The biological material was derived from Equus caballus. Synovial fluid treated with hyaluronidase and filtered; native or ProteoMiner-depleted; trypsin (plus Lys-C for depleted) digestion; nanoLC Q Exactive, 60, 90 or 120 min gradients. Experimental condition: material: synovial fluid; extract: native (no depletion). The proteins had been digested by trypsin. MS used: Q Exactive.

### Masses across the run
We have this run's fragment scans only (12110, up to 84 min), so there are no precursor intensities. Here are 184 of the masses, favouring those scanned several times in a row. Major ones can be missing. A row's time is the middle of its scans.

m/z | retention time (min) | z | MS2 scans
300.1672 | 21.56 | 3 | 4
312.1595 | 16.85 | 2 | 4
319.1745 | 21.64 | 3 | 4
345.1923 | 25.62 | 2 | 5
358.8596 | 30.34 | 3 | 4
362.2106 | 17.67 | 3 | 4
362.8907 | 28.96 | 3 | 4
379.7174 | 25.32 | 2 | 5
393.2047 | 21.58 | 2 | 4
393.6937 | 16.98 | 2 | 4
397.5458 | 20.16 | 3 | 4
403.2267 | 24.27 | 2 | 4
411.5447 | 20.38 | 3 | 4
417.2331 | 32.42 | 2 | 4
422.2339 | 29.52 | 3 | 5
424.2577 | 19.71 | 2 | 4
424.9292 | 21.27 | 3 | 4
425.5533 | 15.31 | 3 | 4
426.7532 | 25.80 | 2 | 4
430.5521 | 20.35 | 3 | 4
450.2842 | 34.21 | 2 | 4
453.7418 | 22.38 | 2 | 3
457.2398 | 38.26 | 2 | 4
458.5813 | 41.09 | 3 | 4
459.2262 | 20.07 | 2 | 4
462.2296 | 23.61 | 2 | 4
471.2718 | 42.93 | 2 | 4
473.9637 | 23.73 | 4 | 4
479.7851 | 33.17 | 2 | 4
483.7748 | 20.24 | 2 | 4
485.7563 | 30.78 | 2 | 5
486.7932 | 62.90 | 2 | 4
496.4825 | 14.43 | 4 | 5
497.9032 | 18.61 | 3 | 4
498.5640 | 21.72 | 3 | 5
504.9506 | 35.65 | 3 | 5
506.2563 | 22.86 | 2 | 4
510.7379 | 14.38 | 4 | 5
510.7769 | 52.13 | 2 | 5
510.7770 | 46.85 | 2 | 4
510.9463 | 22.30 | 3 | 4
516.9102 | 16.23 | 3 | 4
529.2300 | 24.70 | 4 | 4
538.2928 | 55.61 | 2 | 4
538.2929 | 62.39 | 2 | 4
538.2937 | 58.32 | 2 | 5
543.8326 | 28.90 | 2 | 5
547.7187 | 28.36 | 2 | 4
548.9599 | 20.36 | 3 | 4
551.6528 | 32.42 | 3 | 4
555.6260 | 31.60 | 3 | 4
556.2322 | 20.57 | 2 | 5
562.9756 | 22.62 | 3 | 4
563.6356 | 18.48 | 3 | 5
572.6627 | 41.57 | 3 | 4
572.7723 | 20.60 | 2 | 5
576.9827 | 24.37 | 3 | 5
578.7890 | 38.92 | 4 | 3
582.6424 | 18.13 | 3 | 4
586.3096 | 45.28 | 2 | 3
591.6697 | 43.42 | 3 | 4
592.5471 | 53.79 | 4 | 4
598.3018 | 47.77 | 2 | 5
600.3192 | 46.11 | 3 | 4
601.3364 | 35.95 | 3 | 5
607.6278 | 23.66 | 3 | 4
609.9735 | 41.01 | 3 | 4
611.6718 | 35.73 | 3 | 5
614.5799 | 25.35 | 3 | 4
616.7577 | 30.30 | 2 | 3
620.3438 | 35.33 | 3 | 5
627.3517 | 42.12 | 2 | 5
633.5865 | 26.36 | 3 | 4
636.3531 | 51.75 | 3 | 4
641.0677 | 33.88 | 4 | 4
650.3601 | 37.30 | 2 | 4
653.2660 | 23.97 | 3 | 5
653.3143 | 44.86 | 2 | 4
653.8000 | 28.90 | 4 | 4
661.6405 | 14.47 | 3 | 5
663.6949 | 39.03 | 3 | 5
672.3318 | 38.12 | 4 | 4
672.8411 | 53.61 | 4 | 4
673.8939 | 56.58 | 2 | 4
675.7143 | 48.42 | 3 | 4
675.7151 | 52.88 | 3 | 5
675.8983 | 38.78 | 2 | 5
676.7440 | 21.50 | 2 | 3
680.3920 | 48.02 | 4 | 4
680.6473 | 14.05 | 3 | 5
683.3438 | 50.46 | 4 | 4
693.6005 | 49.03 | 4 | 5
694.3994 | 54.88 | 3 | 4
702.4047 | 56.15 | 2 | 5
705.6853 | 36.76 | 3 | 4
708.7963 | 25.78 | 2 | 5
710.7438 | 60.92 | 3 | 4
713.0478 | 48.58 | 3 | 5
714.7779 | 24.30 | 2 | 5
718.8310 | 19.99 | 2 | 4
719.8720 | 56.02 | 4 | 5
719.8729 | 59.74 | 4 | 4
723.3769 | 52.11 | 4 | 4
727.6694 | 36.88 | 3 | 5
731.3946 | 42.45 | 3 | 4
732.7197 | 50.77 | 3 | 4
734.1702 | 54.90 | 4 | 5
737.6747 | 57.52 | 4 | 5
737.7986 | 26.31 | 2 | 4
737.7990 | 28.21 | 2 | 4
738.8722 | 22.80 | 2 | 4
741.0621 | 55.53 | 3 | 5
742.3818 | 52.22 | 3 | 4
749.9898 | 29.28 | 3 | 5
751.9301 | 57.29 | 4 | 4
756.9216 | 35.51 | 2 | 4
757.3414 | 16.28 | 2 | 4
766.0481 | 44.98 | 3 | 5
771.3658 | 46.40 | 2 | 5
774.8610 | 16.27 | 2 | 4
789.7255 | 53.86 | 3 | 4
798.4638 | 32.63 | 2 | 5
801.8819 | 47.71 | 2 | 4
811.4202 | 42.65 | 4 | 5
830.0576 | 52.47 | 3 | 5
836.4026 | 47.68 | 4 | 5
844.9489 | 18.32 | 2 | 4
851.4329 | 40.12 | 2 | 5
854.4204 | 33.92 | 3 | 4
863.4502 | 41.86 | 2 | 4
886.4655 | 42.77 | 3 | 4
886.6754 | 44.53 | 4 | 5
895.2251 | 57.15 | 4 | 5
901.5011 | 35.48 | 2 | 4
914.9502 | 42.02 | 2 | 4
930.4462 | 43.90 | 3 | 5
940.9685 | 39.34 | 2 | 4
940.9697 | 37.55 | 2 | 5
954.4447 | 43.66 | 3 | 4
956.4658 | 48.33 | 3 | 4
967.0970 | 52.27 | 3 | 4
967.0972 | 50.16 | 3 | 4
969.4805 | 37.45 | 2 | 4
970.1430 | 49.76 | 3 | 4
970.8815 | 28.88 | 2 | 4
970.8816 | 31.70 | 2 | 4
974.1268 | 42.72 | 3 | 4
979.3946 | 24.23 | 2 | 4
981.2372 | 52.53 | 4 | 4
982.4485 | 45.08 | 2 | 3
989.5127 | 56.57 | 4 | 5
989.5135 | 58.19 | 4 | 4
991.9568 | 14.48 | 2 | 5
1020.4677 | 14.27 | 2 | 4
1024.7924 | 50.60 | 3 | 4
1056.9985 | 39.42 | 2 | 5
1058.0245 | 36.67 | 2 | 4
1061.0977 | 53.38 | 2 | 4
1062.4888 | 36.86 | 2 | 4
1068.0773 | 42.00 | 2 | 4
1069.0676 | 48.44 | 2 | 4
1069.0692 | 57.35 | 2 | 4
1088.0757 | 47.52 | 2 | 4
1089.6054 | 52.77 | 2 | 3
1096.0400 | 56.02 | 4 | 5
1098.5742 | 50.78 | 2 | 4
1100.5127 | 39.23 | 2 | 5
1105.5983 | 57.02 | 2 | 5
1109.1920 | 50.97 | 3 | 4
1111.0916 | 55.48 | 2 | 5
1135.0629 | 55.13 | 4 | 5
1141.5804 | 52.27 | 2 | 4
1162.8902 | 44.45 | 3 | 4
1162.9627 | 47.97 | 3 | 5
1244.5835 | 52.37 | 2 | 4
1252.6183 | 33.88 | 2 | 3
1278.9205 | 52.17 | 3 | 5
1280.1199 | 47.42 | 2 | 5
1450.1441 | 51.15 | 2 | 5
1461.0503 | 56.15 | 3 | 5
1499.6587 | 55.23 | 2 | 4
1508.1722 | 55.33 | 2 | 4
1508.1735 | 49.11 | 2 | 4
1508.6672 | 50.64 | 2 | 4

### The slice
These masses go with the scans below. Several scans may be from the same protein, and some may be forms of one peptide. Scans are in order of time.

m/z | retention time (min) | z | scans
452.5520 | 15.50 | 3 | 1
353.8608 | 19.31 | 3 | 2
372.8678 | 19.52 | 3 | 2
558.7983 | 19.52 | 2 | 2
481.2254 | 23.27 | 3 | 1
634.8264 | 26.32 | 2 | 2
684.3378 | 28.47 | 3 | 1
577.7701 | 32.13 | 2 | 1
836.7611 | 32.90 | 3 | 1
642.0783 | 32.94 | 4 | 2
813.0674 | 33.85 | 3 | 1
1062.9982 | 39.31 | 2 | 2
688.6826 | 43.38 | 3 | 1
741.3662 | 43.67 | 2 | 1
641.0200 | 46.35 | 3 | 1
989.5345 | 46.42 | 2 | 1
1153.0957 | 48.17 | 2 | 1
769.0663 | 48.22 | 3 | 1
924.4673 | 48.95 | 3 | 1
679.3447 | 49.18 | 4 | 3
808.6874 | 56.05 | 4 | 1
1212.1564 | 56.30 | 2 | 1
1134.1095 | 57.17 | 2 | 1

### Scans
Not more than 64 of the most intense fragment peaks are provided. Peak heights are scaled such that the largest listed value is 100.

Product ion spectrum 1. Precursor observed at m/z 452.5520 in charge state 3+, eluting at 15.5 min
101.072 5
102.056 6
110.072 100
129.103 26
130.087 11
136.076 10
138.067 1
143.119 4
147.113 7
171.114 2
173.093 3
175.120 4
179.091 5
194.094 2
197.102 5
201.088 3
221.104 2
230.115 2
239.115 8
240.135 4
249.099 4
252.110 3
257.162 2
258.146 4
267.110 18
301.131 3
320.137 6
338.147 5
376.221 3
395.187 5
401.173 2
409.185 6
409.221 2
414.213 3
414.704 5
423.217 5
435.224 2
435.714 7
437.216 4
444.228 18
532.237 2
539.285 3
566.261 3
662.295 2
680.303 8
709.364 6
Peak assignments: 147.113: y(1)+, 376.221: y(3)+, 539.285: y(4)+, 267.110: b(2)+, 338.147: b(3)+, 437.216: b(4)+, 566.261: b(5)+, 680.303: b(6)+, 409.185: b(7)++, 129.103: y(1)-H2O+, 130.087: y(1)-NH3+, 257.162: y(2)-H2O+, 258.146: y(2)-NH3+, 249.099: b(2)-H2O+, 320.137: b(3)-H2O+, 662.295: b(6)-H2O+, 532.237: b(9)-H2O++, 239.115: a(2)+, 409.221: a(4)+, 143.119: int(AV-CO), 171.114: int(AV), 173.093: int(EA-CO), 201.088: int(EA), 230.115: int(TQ), 252.110: int(NH), 301.131: int(HY), 101.072: imm. Q, 102.056: imm. E, 110.072: imm. H, 136.076: imm. Y
Top hit: HEAVENHYTQK
Probability correct: 99%
Competing matches: none found
Protein: Immunoglobulin heavy constant mu (IGHM, H9GZQ9)

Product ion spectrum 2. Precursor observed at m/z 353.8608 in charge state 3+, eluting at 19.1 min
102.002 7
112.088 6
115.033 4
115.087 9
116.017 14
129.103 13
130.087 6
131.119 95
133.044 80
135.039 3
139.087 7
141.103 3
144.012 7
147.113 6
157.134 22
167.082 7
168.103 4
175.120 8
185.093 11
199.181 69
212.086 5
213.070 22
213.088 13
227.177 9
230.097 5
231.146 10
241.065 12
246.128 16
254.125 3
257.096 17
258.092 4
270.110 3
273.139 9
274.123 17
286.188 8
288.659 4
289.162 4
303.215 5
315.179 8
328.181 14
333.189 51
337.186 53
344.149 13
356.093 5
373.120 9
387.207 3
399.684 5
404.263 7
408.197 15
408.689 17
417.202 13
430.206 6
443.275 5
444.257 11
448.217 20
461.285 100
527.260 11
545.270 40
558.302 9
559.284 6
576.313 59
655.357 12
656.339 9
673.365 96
Peak assignments: 147.113: y(1)+, 303.215: y(2)+, 404.263: y(3)+, 461.285: y(4)+, 231.146: y(4)++, 576.313: y(5)+, 288.659: y(5)++, 673.365: y(6)+, 337.186: y(6)++, 417.202: y(7)++, 227.177: b(2)+, 387.207: b(3)+, 129.103: y(1)-H2O+, 130.087: y(1)-NH3+, 286.188: y(2)-NH3+, 443.275: y(4)-H2O+, 444.257: y(4)-NH3+, 558.302: y(5)-H2O+, 559.284: y(5)-NH3+, 655.357: y(6)-H2O+, 656.339: y(6)-NH3+, 328.181: y(6)-H2O++, 408.197: y(7)-H2O++, 408.689: y(7)-NH3++, 199.181: a(2)+, 185.093: int(PD-CO), 213.088: int(PD), 230.097: int(C[+57.0215]P-CO), 246.128: int(LC[+57.0215]-CO), 258.092: int(C[+57.0215]P), 270.110: int(PDG), 274.123: int(LC[+57.0215]), 315.179: int(GTR), 373.120: int(C[+57.0215]PD), 430.206: int(DGTR), 527.260: int(PDGTR), 112.088: imm. R-NH3, 133.044: imm. C(cam)
Top hit: LLC[+57.0215]PDGTRK
Probability correct: 99%
Competing matches: none found
Protein: Serotransferrin (TF, P27425)

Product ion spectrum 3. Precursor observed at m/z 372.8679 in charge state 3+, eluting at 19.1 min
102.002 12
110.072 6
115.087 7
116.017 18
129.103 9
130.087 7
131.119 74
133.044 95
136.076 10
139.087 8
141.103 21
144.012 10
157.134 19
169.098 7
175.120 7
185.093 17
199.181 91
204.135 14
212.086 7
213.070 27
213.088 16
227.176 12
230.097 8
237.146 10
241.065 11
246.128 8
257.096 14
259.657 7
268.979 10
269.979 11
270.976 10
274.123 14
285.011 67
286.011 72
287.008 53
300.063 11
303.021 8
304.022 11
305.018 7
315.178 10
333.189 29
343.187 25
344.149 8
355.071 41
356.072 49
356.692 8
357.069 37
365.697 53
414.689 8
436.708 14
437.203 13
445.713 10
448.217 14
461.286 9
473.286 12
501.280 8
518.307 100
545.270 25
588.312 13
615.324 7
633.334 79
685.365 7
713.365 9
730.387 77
Peak assignments: -
Top hit: unknown

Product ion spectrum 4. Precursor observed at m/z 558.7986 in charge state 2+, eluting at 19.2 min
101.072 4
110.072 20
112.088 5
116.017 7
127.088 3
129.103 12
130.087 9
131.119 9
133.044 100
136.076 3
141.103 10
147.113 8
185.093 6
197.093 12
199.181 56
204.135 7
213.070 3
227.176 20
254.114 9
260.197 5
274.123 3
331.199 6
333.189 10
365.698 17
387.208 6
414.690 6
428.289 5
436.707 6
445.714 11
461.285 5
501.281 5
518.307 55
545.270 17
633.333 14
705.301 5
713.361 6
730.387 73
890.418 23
Peak assignments: 147.113: y(1)+, 461.285: y(4)+, 633.333: y(5)+, 730.387: y(6)+, 365.698: y(6)++, 890.418: y(7)+, 445.714: y(7)++, 227.176: b(2)+, 387.208: b(3)+, 129.103: y(1)-H2O+, 130.087: y(1)-NH3+, 713.361: y(6)-NH3+, 436.707: y(7)-H2O++, 199.181: a(2)+, 274.123: int(LC[+57.0215]), 112.088: imm. R-NH3, 133.044: imm. C(cam)
Top hit: LLC[+57.0215]PD[+57.0215]GTRK
Probability correct: 15%
Competing matches: LLC[+57.0215]PDGTRK[+57.0215] 10%
The doubt is over which residue is modified.
Protein: Serotransferrin (TF, P27425), if the peptide is right

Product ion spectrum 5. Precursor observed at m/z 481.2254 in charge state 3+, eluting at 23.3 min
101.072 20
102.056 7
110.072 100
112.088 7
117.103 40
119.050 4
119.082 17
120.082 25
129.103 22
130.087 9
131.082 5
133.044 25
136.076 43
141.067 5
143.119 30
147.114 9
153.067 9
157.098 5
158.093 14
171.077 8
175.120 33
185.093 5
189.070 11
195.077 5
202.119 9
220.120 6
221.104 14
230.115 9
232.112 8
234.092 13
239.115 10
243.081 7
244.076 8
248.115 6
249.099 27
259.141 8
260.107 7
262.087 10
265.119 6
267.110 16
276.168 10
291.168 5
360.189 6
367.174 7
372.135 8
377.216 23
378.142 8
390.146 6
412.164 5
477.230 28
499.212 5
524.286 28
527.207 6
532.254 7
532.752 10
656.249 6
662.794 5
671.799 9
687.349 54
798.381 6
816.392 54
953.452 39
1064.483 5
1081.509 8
Peak assignments: 175.120: y(1)+, 276.168: y(2)+, 377.216: y(3)+, 524.286: y(4)+, 687.349: y(5)+, 816.392: y(6)+, 953.452: y(7)+, 477.230: y(7)++, 1081.509: y(8)+, 671.799: y(10)++, 260.107: b(2)+, 158.093: y(1)-NH3+, 259.141: y(2)-NH3+, 360.189: y(3)-NH3+, 798.381: y(6)-H2O+, 1064.483: y(8)-NH3+, 532.254: y(8)-H2O++, 662.794: y(10)-H2O++, 232.112: a(2)+, 202.119: int(TQ-CO), 230.115: int(TQ), 234.092: int(C[+57.0215]T-CO), 239.115: int(HE-CO), 244.076: int(C[+57.0215]T-H2O), 249.099: int(HE-H2O), 262.087: int(C[+57.0215]T), 267.110: int(HE), 367.174: int(TQH), 372.135: int(C[+57.0215]TQ-H2O), 390.146: int(C[+57.0215]TQ), 527.207: int(C[+57.0215]TQH), 101.072: imm. Q, 102.056: imm. E, 110.072: imm. H, 112.088: imm. R-NH3, 120.082: imm. F, 133.044: imm. C(cam), 136.076: imm. Y
Top hit: VC[+57.0215]TQHEYFTTR
Probability correct: 99%
Competing matches: none found
Protein: Alpha-2-macroglobulin (A2M, F6RI47)

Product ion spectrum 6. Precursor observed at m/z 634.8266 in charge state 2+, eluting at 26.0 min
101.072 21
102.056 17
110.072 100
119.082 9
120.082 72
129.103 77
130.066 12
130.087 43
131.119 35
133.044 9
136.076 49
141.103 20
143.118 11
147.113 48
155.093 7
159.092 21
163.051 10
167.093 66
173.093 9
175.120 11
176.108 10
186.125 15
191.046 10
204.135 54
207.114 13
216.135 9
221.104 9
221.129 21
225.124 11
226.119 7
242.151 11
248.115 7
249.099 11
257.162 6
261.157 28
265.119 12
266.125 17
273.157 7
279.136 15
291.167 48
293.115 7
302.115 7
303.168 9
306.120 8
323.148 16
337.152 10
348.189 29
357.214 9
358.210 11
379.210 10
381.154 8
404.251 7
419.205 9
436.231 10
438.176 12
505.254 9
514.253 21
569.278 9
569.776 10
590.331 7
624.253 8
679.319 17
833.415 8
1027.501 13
Peak assignments: 147.113: y(1)+, 204.135: y(2)+, 291.167: y(3)+, 404.251: y(4)+, 590.331: y(5)+, 833.415: y(7)+, 1027.501: y(8)+, 514.253: y(8)++, 242.151: b(2)+, 436.231: b(3)+, 679.319: b(5)+, 129.103: y(1)-H2O+, 130.087: y(1)-NH3+, 186.125: y(2)-H2O+, 273.157: y(3)-H2O+, 569.278: y(9)-H2O++, 225.124: b(2)-NH3+, 419.205: b(3)-NH3+, 438.176: int(H[+57.0215]QD), 624.253: int(H[+57.0215]QDW), 101.072: imm. Q, 110.072: imm. H, 159.092: imm. W, 569.776: y(9)-H2O++ 13C
Top hit: IQH[+57.0215]QDWLSGK
Probability correct: 90%
Competing matches: none found
Protein: Immunoglobulin heavy constant mu (IGHM, H9GZQ9)

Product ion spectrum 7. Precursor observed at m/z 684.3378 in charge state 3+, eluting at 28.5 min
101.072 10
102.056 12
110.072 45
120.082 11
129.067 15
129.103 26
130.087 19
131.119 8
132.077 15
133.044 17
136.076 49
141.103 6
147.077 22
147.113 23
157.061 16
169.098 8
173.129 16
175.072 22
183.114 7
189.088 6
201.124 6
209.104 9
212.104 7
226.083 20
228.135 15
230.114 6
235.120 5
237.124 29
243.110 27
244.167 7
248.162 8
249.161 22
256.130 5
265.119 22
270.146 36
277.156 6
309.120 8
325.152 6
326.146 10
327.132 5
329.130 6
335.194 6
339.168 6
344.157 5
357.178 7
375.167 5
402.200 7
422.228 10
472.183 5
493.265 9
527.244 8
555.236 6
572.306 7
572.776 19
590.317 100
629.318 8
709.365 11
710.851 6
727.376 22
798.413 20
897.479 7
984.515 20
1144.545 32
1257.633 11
Peak assignments: 147.113: y(1)+, 248.162: y(2)+, 335.194: y(3)+, 422.228: y(4)+, 493.265: y(5)+, 590.317: y(6)+, 727.376: y(7)+, 798.413: y(8)+, 897.479: y(9)+, 984.515: y(10)+, 1144.545: y(11)+, 572.776: y(11)++, 1257.633: y(12)+, 629.318: y(12)++, 710.851: y(13)++, 175.072: b(2)+, 402.200: b(4)+, 129.103: y(1)-H2O+, 130.087: y(1)-NH3+, 572.306: y(6)-H2O+, 709.365: y(7)-H2O+, 157.061: b(2)-H2O+, 270.146: b(3)-H2O+, 147.077: a(2)+, 141.103: int(PA-CO), 169.098: int(PA), 173.129: int(SL-CO), 183.114: int(SL-H2O), 189.088: int(ST), 201.124: int(SL), 209.104: int(AH), 212.104: int(QT-H2O), 228.135: int(LN), 230.114: int(QT), 235.120: int(HP), 237.124: int(TY-CO), 243.110: int(NQ), 249.161: int(YI-CO), 256.130: int(PAS), 265.119: int(TY), 277.156: int(YI), 326.146: int(NQT-H2O), 344.157: int(NQT), 101.072: imm. Q, 110.072: imm. H, 133.044: imm. C(cam), 136.076: imm. Y
Top hit: SSLNQTYIC[+57.0215]SVAHPASSTK
Probability correct: 99%
Competing matches: none found
Protein: Immunoglobulin heavy constant mu (IGHM, H9GZQ9)

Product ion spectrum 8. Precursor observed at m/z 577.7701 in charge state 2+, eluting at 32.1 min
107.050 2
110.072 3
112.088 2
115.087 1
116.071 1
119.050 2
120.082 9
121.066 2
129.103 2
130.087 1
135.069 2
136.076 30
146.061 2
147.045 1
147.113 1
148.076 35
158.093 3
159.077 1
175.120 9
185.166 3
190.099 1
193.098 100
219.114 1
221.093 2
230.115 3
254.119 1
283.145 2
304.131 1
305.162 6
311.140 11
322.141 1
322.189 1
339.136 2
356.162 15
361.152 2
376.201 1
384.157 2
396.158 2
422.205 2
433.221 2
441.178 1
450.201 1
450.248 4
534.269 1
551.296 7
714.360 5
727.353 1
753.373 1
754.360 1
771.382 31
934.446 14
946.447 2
Peak assignments: 175.120: y(1)+, 322.189: y(2)+, 450.248: y(4)+, 551.296: y(5)+, 714.360: y(6)+, 771.382: y(7)+, 934.446: y(8)+, 221.093: b(1)+, 384.157: b(2)+, 441.178: b(3)+, 158.093: y(1)-NH3+, 305.162: y(2)-NH3+, 376.201: y(3)-NH3+, 433.221: y(4)-NH3+, 534.269: y(5)-NH3+, 753.373: y(7)-H2O+, 754.360: y(7)-NH3+, 193.098: a(1)+, 356.162: a(2)+, 159.077: int(TG), 219.114: int(AF), 230.115: int(TGA), 304.131: int(GYT-H2O), 322.141: int(GYT), 112.088: imm. R-NH3, 120.082: imm. F, 136.076: imm. Y
Top hit: [+57.0215]-YYGYTGAFR
Probability correct: 90%
Competing matches: none found
Protein: Serotransferrin (TF, P27425) (or a close relative)

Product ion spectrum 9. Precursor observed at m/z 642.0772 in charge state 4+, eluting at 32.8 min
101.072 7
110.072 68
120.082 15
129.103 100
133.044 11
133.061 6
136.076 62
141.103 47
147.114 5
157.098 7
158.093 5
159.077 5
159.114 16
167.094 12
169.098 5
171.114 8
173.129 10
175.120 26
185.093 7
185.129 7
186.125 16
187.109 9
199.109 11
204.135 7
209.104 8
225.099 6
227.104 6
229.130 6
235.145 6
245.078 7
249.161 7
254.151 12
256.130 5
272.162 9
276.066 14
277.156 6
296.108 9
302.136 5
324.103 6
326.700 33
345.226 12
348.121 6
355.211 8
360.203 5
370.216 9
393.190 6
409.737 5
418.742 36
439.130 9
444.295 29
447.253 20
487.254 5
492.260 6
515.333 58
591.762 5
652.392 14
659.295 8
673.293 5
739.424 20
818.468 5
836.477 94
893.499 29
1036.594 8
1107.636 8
Peak assignments: 175.120: y(1)+, 345.226: y(3)+, 444.295: y(4)+, 515.333: y(5)+, 652.392: y(6)+, 326.700: y(6)++, 739.424: y(7)+, 370.216: y(7)++, 836.477: y(8)+, 418.742: y(8)++, 1036.594: y(10)+, 1107.636: y(11)+, 186.125: b(1)+, 487.254: b(4)+, 591.762: b(9)++, 673.293: b(10)++, 158.093: y(1)-NH3+, 229.130: y(2)-NH3+, 818.468: y(8)-H2O+, 409.737: y(8)-H2O++, 256.130: b(2)-NH3+, 157.098: int(PS-CO), 159.077: int(AS), 159.114: int(SV-CO), 169.098: int(SV-H2O), 171.114: int(AV), 185.093: int(PS), 185.129: int(LA), 187.109: int(SV), 209.104: int(HA), 225.099: int(SH), 245.078: int(DE), 249.161: int(YL-CO), 254.151: int(LAS-H2O), 272.162: int(LAS), 276.066: int(DC[+57.0215]), 277.156: int(YL), 296.108: int(C[+57.0215]Y-CO), 302.136: int(SVD), 324.103: int(C[+57.0215]Y), 393.190: int(PSHA), 439.130: int(DC[+57.0215]Y), 492.260: int(PSHAV), 110.072: imm. H, 133.044: imm. C(cam), 136.076: imm. Y
Top hit: [+57.0215]-KSVDEYKDC[+57.0215]YLASIPSHAVVAR
Probability correct: 55%
Competing matches: K[+57.0215]SVDEYKDC[+57.0215]YLASIPSHAVVAR 10%
The doubt is over which residue is modified.
Protein: Serotransferrin (TF, P27425), if the peptide is right

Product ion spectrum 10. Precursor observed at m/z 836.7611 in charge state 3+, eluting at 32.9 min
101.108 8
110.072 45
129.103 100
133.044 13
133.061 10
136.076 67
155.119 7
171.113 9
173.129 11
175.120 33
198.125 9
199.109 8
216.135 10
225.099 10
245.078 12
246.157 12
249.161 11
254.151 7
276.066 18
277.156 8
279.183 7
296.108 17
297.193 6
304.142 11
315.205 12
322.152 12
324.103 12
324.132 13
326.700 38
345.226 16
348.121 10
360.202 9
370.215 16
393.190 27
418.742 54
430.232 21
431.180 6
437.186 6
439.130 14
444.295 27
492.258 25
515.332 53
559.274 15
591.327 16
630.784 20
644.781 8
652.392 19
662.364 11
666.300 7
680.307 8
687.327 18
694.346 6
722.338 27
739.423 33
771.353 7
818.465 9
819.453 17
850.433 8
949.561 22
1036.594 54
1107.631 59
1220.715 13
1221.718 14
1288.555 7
Peak assignments: 175.120: y(1)+, 246.157: y(2)+, 345.226: y(3)+, 444.295: y(4)+, 515.332: y(5)+, 652.392: y(6)+, 326.700: y(6)++, 739.423: y(7)+, 370.215: y(7)++, 418.742: y(8)++, 949.561: y(9)+, 1036.594: y(10)+, 1107.631: y(11)+, 1220.715: y(12)+, 216.135: b(2)+, 315.205: b(3)+, 430.232: b(4)+, 559.274: b(5)+, 722.338: b(6)+, 850.433: b(7)+, 1288.555: b(10)+, 644.781: b(10)++, 818.465: y(8)-H2O+, 819.453: y(8)-NH3+, 198.125: b(2)-H2O+, 199.109: b(2)-NH3+, 297.193: b(3)-H2O+, 771.353: b(13)-H2O++, 101.108: a(1)+, 694.346: a(6)+, 171.113: int(AV), 225.099: int(SH), 245.078: int(DE), 249.161: int(YL-CO), 276.066: int(DC[+57.0215]), 277.156: int(YL), 296.108: int(C[+57.0215]Y-CO), 304.142: int(PSH-H2O), 322.152: int(PSH), 324.103: int(C[+57.0215]Y), 393.190: int(PSHA), 431.180: int(SVDE), 437.186: int(C[+57.0215]YL), 439.130: int(DC[+57.0215]Y), 492.258: int(PSHAV), 591.327: int(PSHAVV), 110.072: imm. H, 133.044: imm. C(cam), 136.076: imm. Y, 1221.718: y(12)+ 13C
Top hit: KSVDEYKDC[+57.0215]YLASIPSHAVVAR
Probability correct: 99%
Competing matches: none found
Protein: Serotransferrin (TF, P27425)

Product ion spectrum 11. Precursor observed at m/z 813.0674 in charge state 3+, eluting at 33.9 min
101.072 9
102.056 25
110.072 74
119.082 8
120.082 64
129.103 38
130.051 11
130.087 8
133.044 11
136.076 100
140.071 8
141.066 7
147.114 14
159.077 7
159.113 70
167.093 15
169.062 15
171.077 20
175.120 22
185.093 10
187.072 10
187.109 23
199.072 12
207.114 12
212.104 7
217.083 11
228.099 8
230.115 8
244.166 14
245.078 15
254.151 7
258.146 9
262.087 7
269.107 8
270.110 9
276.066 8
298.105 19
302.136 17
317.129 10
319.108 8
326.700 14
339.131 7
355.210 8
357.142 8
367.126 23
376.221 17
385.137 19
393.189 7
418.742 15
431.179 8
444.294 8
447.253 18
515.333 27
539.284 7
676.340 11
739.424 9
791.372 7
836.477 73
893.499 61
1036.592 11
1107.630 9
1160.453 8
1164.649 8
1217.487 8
Peak assignments: 175.120: y(1)+, 444.294: y(4)+, 515.333: y(5)+, 326.700: y(6)++, 739.424: y(7)+, 836.477: y(8)+, 418.742: y(8)++, 1036.592: y(10)+, 1107.630: y(11)+, 187.109: b(2)+, 302.136: b(3)+, 431.179: b(4)+, 1217.487: b(9)+, 159.113: a(2)+, 141.066: int(AS-H2O), 159.077: int(AS), 185.093: int(PS), 217.083: int(DE-CO), 245.078: int(DE), 276.066: int(DC[+57.0215]), 393.189: int(PSHA), 102.056: imm. E, 110.072: imm. H, 133.044: imm. C(cam), 136.076: imm. Y
Top hit: SVDEYK[+57.0215]DC[+57.0215]YLASIPSHAVVAR
Probability correct: 45%
Competing matches: SVDEYKD[+57.0215]C[+57.0215]YLASIPSHAVVAR 25%
The doubt is over which residue is modified.
Protein: Serotransferrin (TF, P27425), if the peptide is right

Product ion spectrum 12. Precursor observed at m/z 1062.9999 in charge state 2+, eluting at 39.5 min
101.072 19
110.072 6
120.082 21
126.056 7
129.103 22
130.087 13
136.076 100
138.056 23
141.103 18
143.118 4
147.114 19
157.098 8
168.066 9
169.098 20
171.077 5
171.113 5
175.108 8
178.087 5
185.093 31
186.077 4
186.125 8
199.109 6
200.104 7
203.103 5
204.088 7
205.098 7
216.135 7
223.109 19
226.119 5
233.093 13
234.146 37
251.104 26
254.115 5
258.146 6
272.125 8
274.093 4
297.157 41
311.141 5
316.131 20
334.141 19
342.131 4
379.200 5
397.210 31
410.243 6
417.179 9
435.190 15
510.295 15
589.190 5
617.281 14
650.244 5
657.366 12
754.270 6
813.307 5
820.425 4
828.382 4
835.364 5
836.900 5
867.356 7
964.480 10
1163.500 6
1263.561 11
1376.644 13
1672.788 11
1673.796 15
Peak assignments: 147.114: y(1)+, 234.146: y(2)+, 397.210: y(3)+, 510.295: y(4)+, 657.366: y(5)+, 820.425: y(6)+, 964.480: y(8)+, 1263.561: y(11)+, 1376.644: y(12)+, 1672.788: y(15)+, 836.900: y(15)++, 251.104: b(2)+, 129.103: y(1)-H2O+, 130.087: y(1)-NH3+, 216.135: y(2)-H2O+, 379.200: y(3)-H2O+, 828.382: y(15)-NH3++, 233.093: b(2)-H2O+, 334.141: b(3)-H2O+, 435.190: b(4)-H2O+, 223.109: a(2)+, 141.103: int(PA-CO), 169.098: int(PA), 171.113: int(TP-CO), 175.108: int(TT-CO), 185.093: int(TT-H2O), 199.109: int(TP), 200.104: int(AQ), 203.103: int(TT), 297.157: int(PAQ), 311.141: int(YF), 410.243: int(PAQL), 101.072: imm. Q, 120.082: imm. F, 136.076: imm. Y, 1673.796: y(15)+ 13C
Top hit: YSTTPAQLN[-17.0265]SDGSYFLYSK
Probability correct: 65%
Competing matches: none found
Protein: Immunoglobulin heavy constant mu (IGHM, H9GZQ9), if the peptide is right

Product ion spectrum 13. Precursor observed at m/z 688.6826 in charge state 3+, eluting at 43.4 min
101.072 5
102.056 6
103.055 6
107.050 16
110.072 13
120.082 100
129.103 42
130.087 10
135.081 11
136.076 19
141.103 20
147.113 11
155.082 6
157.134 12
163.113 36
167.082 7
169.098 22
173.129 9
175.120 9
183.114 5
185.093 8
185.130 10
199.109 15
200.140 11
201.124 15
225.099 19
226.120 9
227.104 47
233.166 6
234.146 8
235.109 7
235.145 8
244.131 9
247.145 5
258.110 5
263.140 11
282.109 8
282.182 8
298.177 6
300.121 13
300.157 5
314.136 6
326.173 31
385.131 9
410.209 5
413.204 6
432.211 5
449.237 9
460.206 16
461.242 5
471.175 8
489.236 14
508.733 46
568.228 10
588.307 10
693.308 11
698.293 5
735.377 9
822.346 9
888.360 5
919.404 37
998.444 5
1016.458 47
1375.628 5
Peak assignments: 147.113: y(1)+, 234.146: y(2)+, 449.237: y(4)+, 693.308: y(6)+, 822.346: y(7)+, 919.404: y(8)+, 460.206: y(8)++, 1016.458: y(9)+, 508.733: y(9)++, 201.124: b(2)+, 298.177: b(3)+, 129.103: y(1)-H2O+, 130.087: y(1)-NH3+, 432.211: y(4)-NH3+, 998.444: y(9)-H2O+, 183.114: b(2)-H2O+, 173.129: a(2)+, 167.082: int(SP-H2O), 185.093: int(SP), 199.109: int(PE-CO), 227.104: int(PE), 235.145: int(VY-CO), 247.145: int(VF), 263.140: int(VY), 314.136: int(SPE), 326.173: int(PEV), 410.209: int(YVF), 413.204: int(SPEV), 471.175: int(PEED), 489.236: int(PEVY), 568.228: int(PPEED), 588.307: int(PEVYV), 735.377: int(PEVYVF), 101.072: imm. Q, 102.056: imm. E, 120.082: imm. F, 136.076: imm. Y
Top hit: LSPEVYVFLPPEEDQSSK
Probability correct: 99%
Competing matches: none found
Protein: Immunoglobulin heavy constant epsilon (IGHE, A0A9L0S2W4)

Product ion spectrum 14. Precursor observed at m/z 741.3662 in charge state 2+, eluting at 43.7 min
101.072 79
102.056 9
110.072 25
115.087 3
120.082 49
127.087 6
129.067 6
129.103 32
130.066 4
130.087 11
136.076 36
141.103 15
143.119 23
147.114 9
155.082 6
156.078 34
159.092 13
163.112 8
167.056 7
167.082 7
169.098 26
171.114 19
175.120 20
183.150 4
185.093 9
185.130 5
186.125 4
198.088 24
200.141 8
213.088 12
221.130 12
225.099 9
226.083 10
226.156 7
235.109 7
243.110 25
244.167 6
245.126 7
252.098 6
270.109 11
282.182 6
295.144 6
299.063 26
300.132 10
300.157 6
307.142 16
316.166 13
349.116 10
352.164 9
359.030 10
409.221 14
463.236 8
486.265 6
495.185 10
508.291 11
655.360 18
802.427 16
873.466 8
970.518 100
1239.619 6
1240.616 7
Peak assignments: 175.120: y(1)+, 409.221: y(3)+, 508.291: y(4)+, 655.360: y(5)+, 802.427: y(6)+, 873.466: y(7)+, 970.518: y(8)+, 1239.619: y(11)+, 129.067: b(1)+, 243.110: b(2)+, 300.132: b(3)+, 245.126: y(2)-NH3+, 225.099: b(2)-H2O+, 226.083: b(2)-NH3+, 495.185: b(5)-NH3+, 101.072: a(1)+, 127.087: int(GP-CO), 141.103: int(PA-CO), 155.082: int(GP), 169.098: int(PA), 185.093: int(PD-CO), 213.088: int(PD), 235.109: int(FS), 270.109: int(GPD), 295.144: int(FF), 316.166: int(PAF), 463.236: int(PAFF), 120.082: imm. F, 1240.616: y(11)+ 13C
Top hit: [+57.0215]-ANGPDPAFFVFSR
Probability correct: 75%
Competing matches: none found
Protein: Immunoglobulin heavy constant epsilon (IGHE, A0A9L0S2W4), if the peptide is right

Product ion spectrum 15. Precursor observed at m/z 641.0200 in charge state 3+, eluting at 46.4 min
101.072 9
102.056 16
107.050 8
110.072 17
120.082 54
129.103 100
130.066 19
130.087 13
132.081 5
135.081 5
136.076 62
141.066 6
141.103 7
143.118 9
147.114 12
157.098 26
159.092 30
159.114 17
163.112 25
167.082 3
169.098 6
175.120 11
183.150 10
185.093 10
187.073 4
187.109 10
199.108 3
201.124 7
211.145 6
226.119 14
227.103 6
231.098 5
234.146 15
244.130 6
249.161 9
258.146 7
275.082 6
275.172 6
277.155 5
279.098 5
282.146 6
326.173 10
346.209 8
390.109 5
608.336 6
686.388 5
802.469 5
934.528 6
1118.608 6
Peak assignments: 147.114: y(1)+, 234.146: y(2)+, 934.528: y(8)+, 1118.608: y(10)+, 608.336: y(11)++, 157.098: b(2)+, 244.130: b(3)+, 130.087: y(1)-NH3+, 226.119: b(3)-H2O+, 129.103: a(2)+, 159.114: int(VS-CO), 167.082: int(SP-H2O), 169.098: int(VS-H2O), 183.150: int(PL-CO), 185.093: int(SP), 187.109: int(VS), 201.124: int(LS), 211.145: int(PL), 249.161: int(YL-CO), 277.155: int(YL), 282.146: int(SPP), 326.173: int(PLD), 136.076: imm. Y
Top hit: GVSVYLSPPSPLDLYVSK
Probability correct: 90%
Competing matches: none found
Protein: Immunoglobulin heavy constant epsilon (IGHE, A0A9L0S2W4)

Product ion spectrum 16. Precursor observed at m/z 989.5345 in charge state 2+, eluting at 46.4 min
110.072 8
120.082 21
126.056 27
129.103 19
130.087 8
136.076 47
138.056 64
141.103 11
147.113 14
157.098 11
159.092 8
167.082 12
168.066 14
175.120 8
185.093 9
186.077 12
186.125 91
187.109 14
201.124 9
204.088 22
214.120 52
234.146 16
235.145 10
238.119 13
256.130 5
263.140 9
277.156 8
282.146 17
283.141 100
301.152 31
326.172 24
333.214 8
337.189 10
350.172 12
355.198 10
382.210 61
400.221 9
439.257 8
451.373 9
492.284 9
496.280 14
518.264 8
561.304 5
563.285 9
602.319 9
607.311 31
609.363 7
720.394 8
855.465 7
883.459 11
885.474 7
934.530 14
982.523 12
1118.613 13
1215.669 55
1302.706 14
Against scan 15, this peptide measures about 57.02 Da heavier. The peaks in common include scan 15's y(1)+, y(2)+, y(8)+ and y(10)+. Shifted by that mass: that scan's b(2)+ to 214.120, b(3)+ to 301.152.
Peak assignments: 147.113: y(1)+, 234.146: y(2)+, 333.214: y(3)+, 496.280: y(4)+, 609.363: y(5)+, 934.530: y(8)+, 1118.613: y(10)+, 1215.669: y(11)+, 1302.706: y(12)+, 214.120: b(2)+, 301.152: b(3)+, 400.221: b(4)+, 563.285: b(5)+, 129.103: y(1)-H2O+, 130.087: y(1)-NH3+, 283.141: b(3)-H2O+, 382.210: b(4)-H2O+, 186.125: a(2)+, 157.098: int(SP-CO), 167.082: int(SP-H2O), 185.093: int(SP), 187.109: int(VS), 201.124: int(LS), 235.145: int(VY-CO), 263.140: int(VY), 277.156: int(YL), 282.146: int(SPP), 326.172: int(PLD), 350.172: int(SVY), 439.257: int(PLDL), 492.284: int(PPSPL), 602.319: int(PLDLY), 607.311: int(PPSPLD), 136.076: imm. Y
Top hit: [+57.0215]-GVSVYLSPPSPLDLYVSK
Probability correct: 70%
Competing matches: none found
Protein: Immunoglobulin heavy constant epsilon (IGHE, A0A9L0S2W4), if the peptide is right

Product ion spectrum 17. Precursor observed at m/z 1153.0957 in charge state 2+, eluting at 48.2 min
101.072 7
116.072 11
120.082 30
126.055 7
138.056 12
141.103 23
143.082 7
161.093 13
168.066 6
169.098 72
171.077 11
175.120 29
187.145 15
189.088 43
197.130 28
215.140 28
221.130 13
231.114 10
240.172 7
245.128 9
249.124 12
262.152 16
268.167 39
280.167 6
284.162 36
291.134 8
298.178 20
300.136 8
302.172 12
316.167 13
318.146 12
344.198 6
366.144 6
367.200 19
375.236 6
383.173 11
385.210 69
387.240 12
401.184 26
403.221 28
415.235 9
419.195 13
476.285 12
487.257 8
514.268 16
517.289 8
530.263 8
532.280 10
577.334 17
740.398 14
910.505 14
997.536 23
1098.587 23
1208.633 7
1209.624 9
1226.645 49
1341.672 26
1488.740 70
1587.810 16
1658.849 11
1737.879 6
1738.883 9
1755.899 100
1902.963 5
Peak assignments: 175.120: y(1)+, 262.152: y(2)+, 375.236: y(3)+, 476.285: y(4)+, 577.334: y(5)+, 740.398: y(6)+, 910.505: y(8)+, 997.536: y(9)+, 1098.587: y(10)+, 1226.645: y(11)+, 1341.672: y(12)+, 1488.740: y(13)+, 1587.810: y(14)+, 1658.849: y(15)+, 1755.899: y(16)+, 1902.963: y(17)+, 189.088: b(2)+, 302.172: b(3)+, 403.221: b(4)+, 245.128: y(2)-NH3+, 1208.633: y(11)-H2O+, 1209.624: y(11)-NH3+, 1737.879: y(16)-H2O+, 1738.883: y(16)-NH3+, 171.077: b(2)-H2O+, 284.162: b(3)-H2O+, 385.210: b(4)-H2O+, 532.280: b(5)-H2O+, 161.093: a(2)+, 141.103: int(PA-CO), 169.098: int(PA), 187.145: int(TI-CO), 197.130: int(TI-H2O), 215.140: int(TI), 221.130: int(TF-CO), 231.114: int(TF-H2O), 249.124: int(TF), 268.167: int(PAV), 316.167: int(FPA), 415.235: int(FPAV), 530.263: int(PAVFD), 101.072: imm. Q, 120.082: imm. F
Top hit: STITFPAVFDQTSGLYTTISR
Probability correct: 99%
Competing matches: none found
Protein: Immunoglobulin heavy constant epsilon (IGHE, A0A9L0S2W4)

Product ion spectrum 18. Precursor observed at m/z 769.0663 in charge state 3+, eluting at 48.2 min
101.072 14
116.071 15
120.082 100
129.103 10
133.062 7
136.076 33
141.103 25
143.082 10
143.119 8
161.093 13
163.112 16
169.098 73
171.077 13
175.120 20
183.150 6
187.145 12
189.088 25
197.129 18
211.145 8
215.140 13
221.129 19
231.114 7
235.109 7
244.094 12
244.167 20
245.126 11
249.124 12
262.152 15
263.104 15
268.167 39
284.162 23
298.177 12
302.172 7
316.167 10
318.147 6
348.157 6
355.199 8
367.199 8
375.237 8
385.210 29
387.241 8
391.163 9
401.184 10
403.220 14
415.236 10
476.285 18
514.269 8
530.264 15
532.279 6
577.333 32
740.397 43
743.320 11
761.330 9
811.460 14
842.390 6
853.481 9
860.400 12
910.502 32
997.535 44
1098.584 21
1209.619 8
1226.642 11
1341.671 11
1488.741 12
Same neutral mass as scan 17, in a different charge state and at about the same time. Recurring here: that scan's y(5)+, y(6)+, y(8)+, y(9)+, y(10)+, y(11)+, y(12)+ and y(13)+.
Peak assignments: 175.120: y(1)+, 262.152: y(2)+, 375.237: y(3)+, 476.285: y(4)+, 577.333: y(5)+, 740.397: y(6)+, 853.481: y(7)+, 910.502: y(8)+, 997.535: y(9)+, 1098.584: y(10)+, 1226.642: y(11)+, 1341.671: y(12)+, 1488.741: y(13)+, 189.088: b(2)+, 302.172: b(3)+, 403.220: b(4)+, 245.126: y(2)-NH3+, 1209.619: y(11)-NH3+, 171.077: b(2)-H2O+, 284.162: b(3)-H2O+, 385.210: b(4)-H2O+, 532.279: b(5)-H2O+, 161.093: a(2)+, 141.103: int(PA-CO), 169.098: int(PA), 187.145: int(TI-CO), 197.129: int(TI-H2O), 215.140: int(TI), 221.129: int(TF-CO), 231.114: int(TF-H2O), 235.109: int(FD-CO), 244.094: int(DQ), 249.124: int(TF), 263.104: int(FD), 268.167: int(PAV), 316.167: int(FPA), 391.163: int(FDQ), 415.236: int(FPAV), 530.264: int(PAVFD), 101.072: imm. Q, 120.082: imm. F, 136.076: imm. Y
Top hit: STITFPAVFDQTSGLYTTISR
Probability correct: 99%
Competing matches: none found
Protein: Immunoglobulin heavy constant epsilon (IGHE, A0A9L0S2W4)

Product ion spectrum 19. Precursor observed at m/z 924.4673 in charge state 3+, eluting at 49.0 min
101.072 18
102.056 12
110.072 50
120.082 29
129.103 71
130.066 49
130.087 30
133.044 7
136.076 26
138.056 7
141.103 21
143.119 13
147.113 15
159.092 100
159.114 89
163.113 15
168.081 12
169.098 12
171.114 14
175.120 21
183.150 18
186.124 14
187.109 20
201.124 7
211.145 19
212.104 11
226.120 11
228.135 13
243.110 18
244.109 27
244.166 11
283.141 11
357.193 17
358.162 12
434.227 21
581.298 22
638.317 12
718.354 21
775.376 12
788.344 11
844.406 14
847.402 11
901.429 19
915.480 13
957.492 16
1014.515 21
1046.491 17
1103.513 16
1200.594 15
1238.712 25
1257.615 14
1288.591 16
Peak assignments: 147.113: y(1)+, 434.227: y(4)+, 581.298: y(5)+, 718.354: y(6)+, 847.402: y(7)+, 1046.491: y(9)+, 1288.591: y(11)+, 187.109: b(2)+, 788.344: b(7)+, 901.429: b(8)+, 1014.515: b(9)+, 1200.594: b(10)+, 1257.615: b(11)+, 129.103: y(1)-H2O+, 130.087: y(1)-NH3+, 169.098: b(2)-H2O+, 159.114: a(2)+, 143.119: int(GL-CO), 171.114: int(GL), 228.135: int(LN), 243.110: int(NQ), 244.109: int(WG), 357.193: int(IWG), 358.162: int(EDL), 101.072: imm. Q, 102.056: imm. E, 110.072: imm. H, 120.082: imm. F, 159.092: imm. W
Top hit: SVDGK[+57.0215]EDLIWGLLNQAQEHFGTEK
Probability correct: 25%
Competing matches: SVDGKE[+57.0215]DLIWGLLNQAQEHFGTEK 15%; SVD[+57.0215]GKEDLIWGLLNQAQEHFGTEK 15%; SVDGKED[+57.0215]LIWGLLNQAQEHFGTEK 15%
The doubt is over which residue is modified.
Protein: Serotransferrin (TF, P27425), if the peptide is right

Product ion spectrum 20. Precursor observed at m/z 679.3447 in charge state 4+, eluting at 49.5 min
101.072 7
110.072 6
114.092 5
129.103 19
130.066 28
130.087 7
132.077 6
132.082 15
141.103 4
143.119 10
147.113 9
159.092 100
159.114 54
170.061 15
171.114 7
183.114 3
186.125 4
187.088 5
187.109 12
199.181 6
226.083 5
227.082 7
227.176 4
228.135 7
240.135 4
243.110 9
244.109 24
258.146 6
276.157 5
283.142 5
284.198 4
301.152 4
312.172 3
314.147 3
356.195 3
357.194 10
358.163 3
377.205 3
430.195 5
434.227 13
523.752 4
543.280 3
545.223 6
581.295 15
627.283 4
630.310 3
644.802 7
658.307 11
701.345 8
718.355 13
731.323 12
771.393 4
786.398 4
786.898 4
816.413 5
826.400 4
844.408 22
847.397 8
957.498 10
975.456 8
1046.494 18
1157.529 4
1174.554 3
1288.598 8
Peak assignments: 147.113: y(1)+, 276.157: y(2)+, 377.205: y(3)+, 434.227: y(4)+, 581.295: y(5)+, 718.355: y(6)+, 847.397: y(7)+, 975.456: y(8)+, 1046.494: y(9)+, 523.752: y(9)++, 1174.554: y(10)+, 1288.598: y(11)+, 644.802: y(11)++, 701.345: y(12)++, 786.398: y(14)++, 187.109: b(2)+, 731.323: b(7)+, 844.408: b(8)+, 957.498: b(9)+, 129.103: y(1)-H2O+, 130.087: y(1)-NH3+, 258.146: y(2)-H2O+, 1157.529: y(10)-NH3+, 826.400: b(8)-H2O+, 159.114: a(2)+, 816.413: a(8)+, 143.119: int(GL-CO), 171.114: int(GL), 186.125: int(GK), 199.181: int(LI-CO), 227.176: int(LI), 228.135: int(LN), 243.110: int(NQ), 244.109: int(WG), 284.198: int(GLL), 301.152: int(DGK), 314.147: int(NQA), 356.195: int(LNQ), 357.194: int(IWG), 358.163: int(EDL), 430.195: int(DGKE), 101.072: imm. Q, 110.072: imm. H, 159.092: imm. W, 786.898: y(14)++ 13C
Top hit: SVDGKEDLIWGLLNQAQEHFGTEK
Probability correct: 99%
Competing matches: none found
Protein: Serotransferrin (TF, P27425)

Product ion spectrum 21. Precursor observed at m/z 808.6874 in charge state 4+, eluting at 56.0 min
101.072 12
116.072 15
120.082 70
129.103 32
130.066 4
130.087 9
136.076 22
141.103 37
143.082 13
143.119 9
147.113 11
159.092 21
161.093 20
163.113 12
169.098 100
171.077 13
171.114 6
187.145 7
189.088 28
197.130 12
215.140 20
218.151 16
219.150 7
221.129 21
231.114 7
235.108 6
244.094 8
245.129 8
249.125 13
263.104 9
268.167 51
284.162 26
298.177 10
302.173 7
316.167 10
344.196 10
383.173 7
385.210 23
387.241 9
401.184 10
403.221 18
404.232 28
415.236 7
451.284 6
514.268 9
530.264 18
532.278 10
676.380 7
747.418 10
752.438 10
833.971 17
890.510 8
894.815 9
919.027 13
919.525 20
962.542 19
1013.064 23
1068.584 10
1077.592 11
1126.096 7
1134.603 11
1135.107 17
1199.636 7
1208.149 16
Compared with scan 18, this peptide measures about 926.54 Da heavier. Recurring here: scan 18's b(2)+, b(3)+ and b(4)+.
Peak assignments: 147.113: y(1)+, 218.151: y(2)+, 404.232: y(3)+, 676.380: y(6)+, 747.418: y(7)+, 752.438: y(14)++, 833.971: y(15)++, 890.510: y(16)++, 919.027: y(17)++, 962.542: y(18)++, 1013.064: y(19)++, 1134.603: y(21)++, 1208.149: y(22)++, 894.815: y(25)+++, 189.088: b(2)+, 302.173: b(3)+, 403.221: b(4)+, 129.103: y(1)-H2O+, 130.087: y(1)-NH3+, 415.236: y(8)-NH3++, 1068.584: y(20)-NH3++, 1126.096: y(21)-NH3++, 1199.636: y(22)-NH3++, 171.077: b(2)-H2O+, 284.162: b(3)-H2O+, 385.210: b(4)-H2O+, 532.278: b(5)-H2O+, 161.093: a(2)+, 141.103: int(PA-CO), 143.119: int(AV-CO), 169.098: int(PA), 171.114: int(AV), 187.145: int(TI-CO), 197.130: int(TI-H2O), 215.140: int(TI), 221.129: int(TF-CO), 231.114: int(TF-H2O), 235.108: int(FD-CO), 244.094: int(DQ), 245.129: int(FP), 249.125: int(TF), 263.104: int(FD), 268.167: int(PAV), 316.167: int(FPA), 344.196: int(ASGK), 530.264: int(PAVFD), 101.072: imm. Q, 120.082: imm. F, 136.076: imm. Y, 159.092: imm. W, 919.525: y(17)++ 13C, 1135.107: y(21)++ 13C
Top hit: STITFPAVFDQTSGLYTTISRVVASGKWAK
Probability correct: 99%
Competing matches: none found
Protein: Immunoglobulin heavy constant epsilon (IGHE, A0A9L0S2W4)

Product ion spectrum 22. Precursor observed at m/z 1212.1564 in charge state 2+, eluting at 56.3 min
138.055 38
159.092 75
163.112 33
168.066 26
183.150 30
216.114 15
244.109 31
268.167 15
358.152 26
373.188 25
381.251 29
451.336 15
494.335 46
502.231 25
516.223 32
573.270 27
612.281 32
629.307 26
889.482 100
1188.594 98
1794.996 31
Peak assignments: 889.482: y(8)+, 1188.594: y(11)+, 1794.996: y(17)+, 516.223: b(5)+, 629.307: b(6)+, 612.281: b(6)-NH3+, 216.114: int(GW-CO), 244.109: int(GW), 268.167: int(PIG), 358.152: int(GWN), 373.188: int(PFQ), 381.251: int(IPIG), 494.335: int(PIGLL), 502.231: int(PFQE), 573.270: int(PFQEA), 159.092: imm. W
Top hit: SAGWNIPIGLLLPSDPFQEAVAK
Probability correct: 60%
Competing matches: none found
Protein: Transferrin (TF, F6PKE1), if the peptide is right

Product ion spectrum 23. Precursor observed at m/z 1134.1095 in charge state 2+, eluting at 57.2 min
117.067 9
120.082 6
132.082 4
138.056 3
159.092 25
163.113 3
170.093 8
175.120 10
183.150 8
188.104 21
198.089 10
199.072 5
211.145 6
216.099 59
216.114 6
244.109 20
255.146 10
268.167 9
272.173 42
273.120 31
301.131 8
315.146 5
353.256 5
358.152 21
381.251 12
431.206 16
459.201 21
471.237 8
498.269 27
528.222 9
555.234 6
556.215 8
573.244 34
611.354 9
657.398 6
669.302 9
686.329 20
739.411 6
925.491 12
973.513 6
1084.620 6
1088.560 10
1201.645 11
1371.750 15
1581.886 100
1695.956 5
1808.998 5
Peak assignments: 175.120: y(1)+, 272.173: y(2)+, 498.269: y(4)+, 611.354: y(5)+, 739.411: y(6)+, 925.491: y(7)+, 1088.560: y(8)+, 1201.645: y(9)+, 1371.750: y(11)+, 1581.886: y(13)+, 1808.998: y(15)+, 216.099: b(2)+, 273.120: b(3)+, 459.201: b(4)+, 573.244: b(5)+, 686.329: b(6)+, 255.146: y(2)-NH3+, 198.089: b(2)-H2O+, 555.234: b(5)-H2O+, 556.215: b(5)-NH3+, 669.302: b(6)-NH3+, 117.067: a(1)+, 188.104: a(2)+, 431.206: a(4)+, 183.150: int(IP-CO), 211.145: int(IP), 216.114: int(GW-CO), 244.109: int(GW), 268.167: int(PIG), 301.131: int(WN), 315.146: int(WQ), 358.152: int(GWN), 381.251: int(IPIG), 471.237: int(GWNI), 657.398: int(PIGLLY), 159.092: imm. W
Top hit: [+57.0215]-SAGWNIPIGLLYWQLPEPR
Probability correct: 65%
Competing matches: none found
Protein: Serotransferrin (TF, P27425), if the peptide is right

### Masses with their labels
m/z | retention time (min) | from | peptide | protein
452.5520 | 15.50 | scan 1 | HEAVENHYTQK | IGHM
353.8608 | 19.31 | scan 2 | LLC[+57.0215]PDGTRK | TF
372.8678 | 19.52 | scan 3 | unassigned | -
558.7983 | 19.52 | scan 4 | LLC[+57.0215]PD[+57.0215]GTRK (only a guess) | TF, if the peptide is right
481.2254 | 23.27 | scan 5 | VC[+57.0215]TQHEYFTTR | A2M
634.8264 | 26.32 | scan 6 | IQH[+57.0215]QDWLSGK | IGHM
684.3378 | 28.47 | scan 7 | SSLNQTYIC[+57.0215]SVAHPASSTK | IGHM
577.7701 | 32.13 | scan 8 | [+57.0215]-YYGYTGAFR | TF (or a close relative)
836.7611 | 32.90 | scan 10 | KSVDEYKDC[+57.0215]YLASIPSHAVVAR | TF
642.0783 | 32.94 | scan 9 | [+57.0215]-KSVDEYKDC[+57.0215]YLASIPSHAVVAR (uncertain) | TF, if the peptide is right
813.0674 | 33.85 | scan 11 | SVDEYK[+57.0215]DC[+57.0215]YLASIPSHAVVAR (only a guess) | TF, if the peptide is right
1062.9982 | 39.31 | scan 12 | YSTTPAQLN[-17.0265]SDGSYFLYSK (uncertain) | IGHM, if the peptide is right
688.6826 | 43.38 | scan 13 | LSPEVYVFLPPEEDQSSK | IGHE
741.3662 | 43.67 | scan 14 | [+57.0215]-ANGPDPAFFVFSR (uncertain) | IGHE, if the peptide is right
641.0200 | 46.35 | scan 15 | GVSVYLSPPSPLDLYVSK | IGHE
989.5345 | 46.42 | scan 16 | [+57.0215]-GVSVYLSPPSPLDLYVSK (uncertain) | IGHE, if the peptide is right
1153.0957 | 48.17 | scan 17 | STITFPAVFDQTSGLYTTISR | IGHE
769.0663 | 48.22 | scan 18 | STITFPAVFDQTSGLYTTISR | IGHE
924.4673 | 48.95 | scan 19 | SVDGK[+57.0215]EDLIWGLLNQAQEHFGTEK (only a guess) | TF, if the peptide is right
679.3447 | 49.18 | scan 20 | SVDGKEDLIWGLLNQAQEHFGTEK | TF
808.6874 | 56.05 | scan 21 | STITFPAVFDQTSGLYTTISRVVASGKWAK | IGHE
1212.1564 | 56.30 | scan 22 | SAGWNIPIGLLLPSDPFQEAVAK (uncertain) | Transferrin (F6PKE1), if the peptide is right
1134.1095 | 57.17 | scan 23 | [+57.0215]-SAGWNIPIGLLYWQLPEPR (uncertain) | TF, if the peptide is right

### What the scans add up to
- Scans 1, 6 and 7: 3 peptides of Immunoglobulin heavy constant mu (IGHM, H9GZQ9). These scans cover residues 203-221, 315-324 and 438-448 of its 525 residues. Scan 12 may belong here too.
- Scans 2, 8, 10 and 20: 4 peptides of Serotransferrin (TF, P27425). These scans cover residues 254-299, 541-549 and 588-596 of its 706 residues. 1 of the peptides could also come from a close relative. Scans 4, 9, 11, 19 and 23 may belong here too.
- Scans 13, 15, 17, 18 and 21: 4 peptides of Immunoglobulin heavy constant epsilon (IGHE, A0A9L0S2W4). These scans cover residues 59-88, 221-238 and 326-343 of its 504 residues. Scans 14 and 16 may belong here too.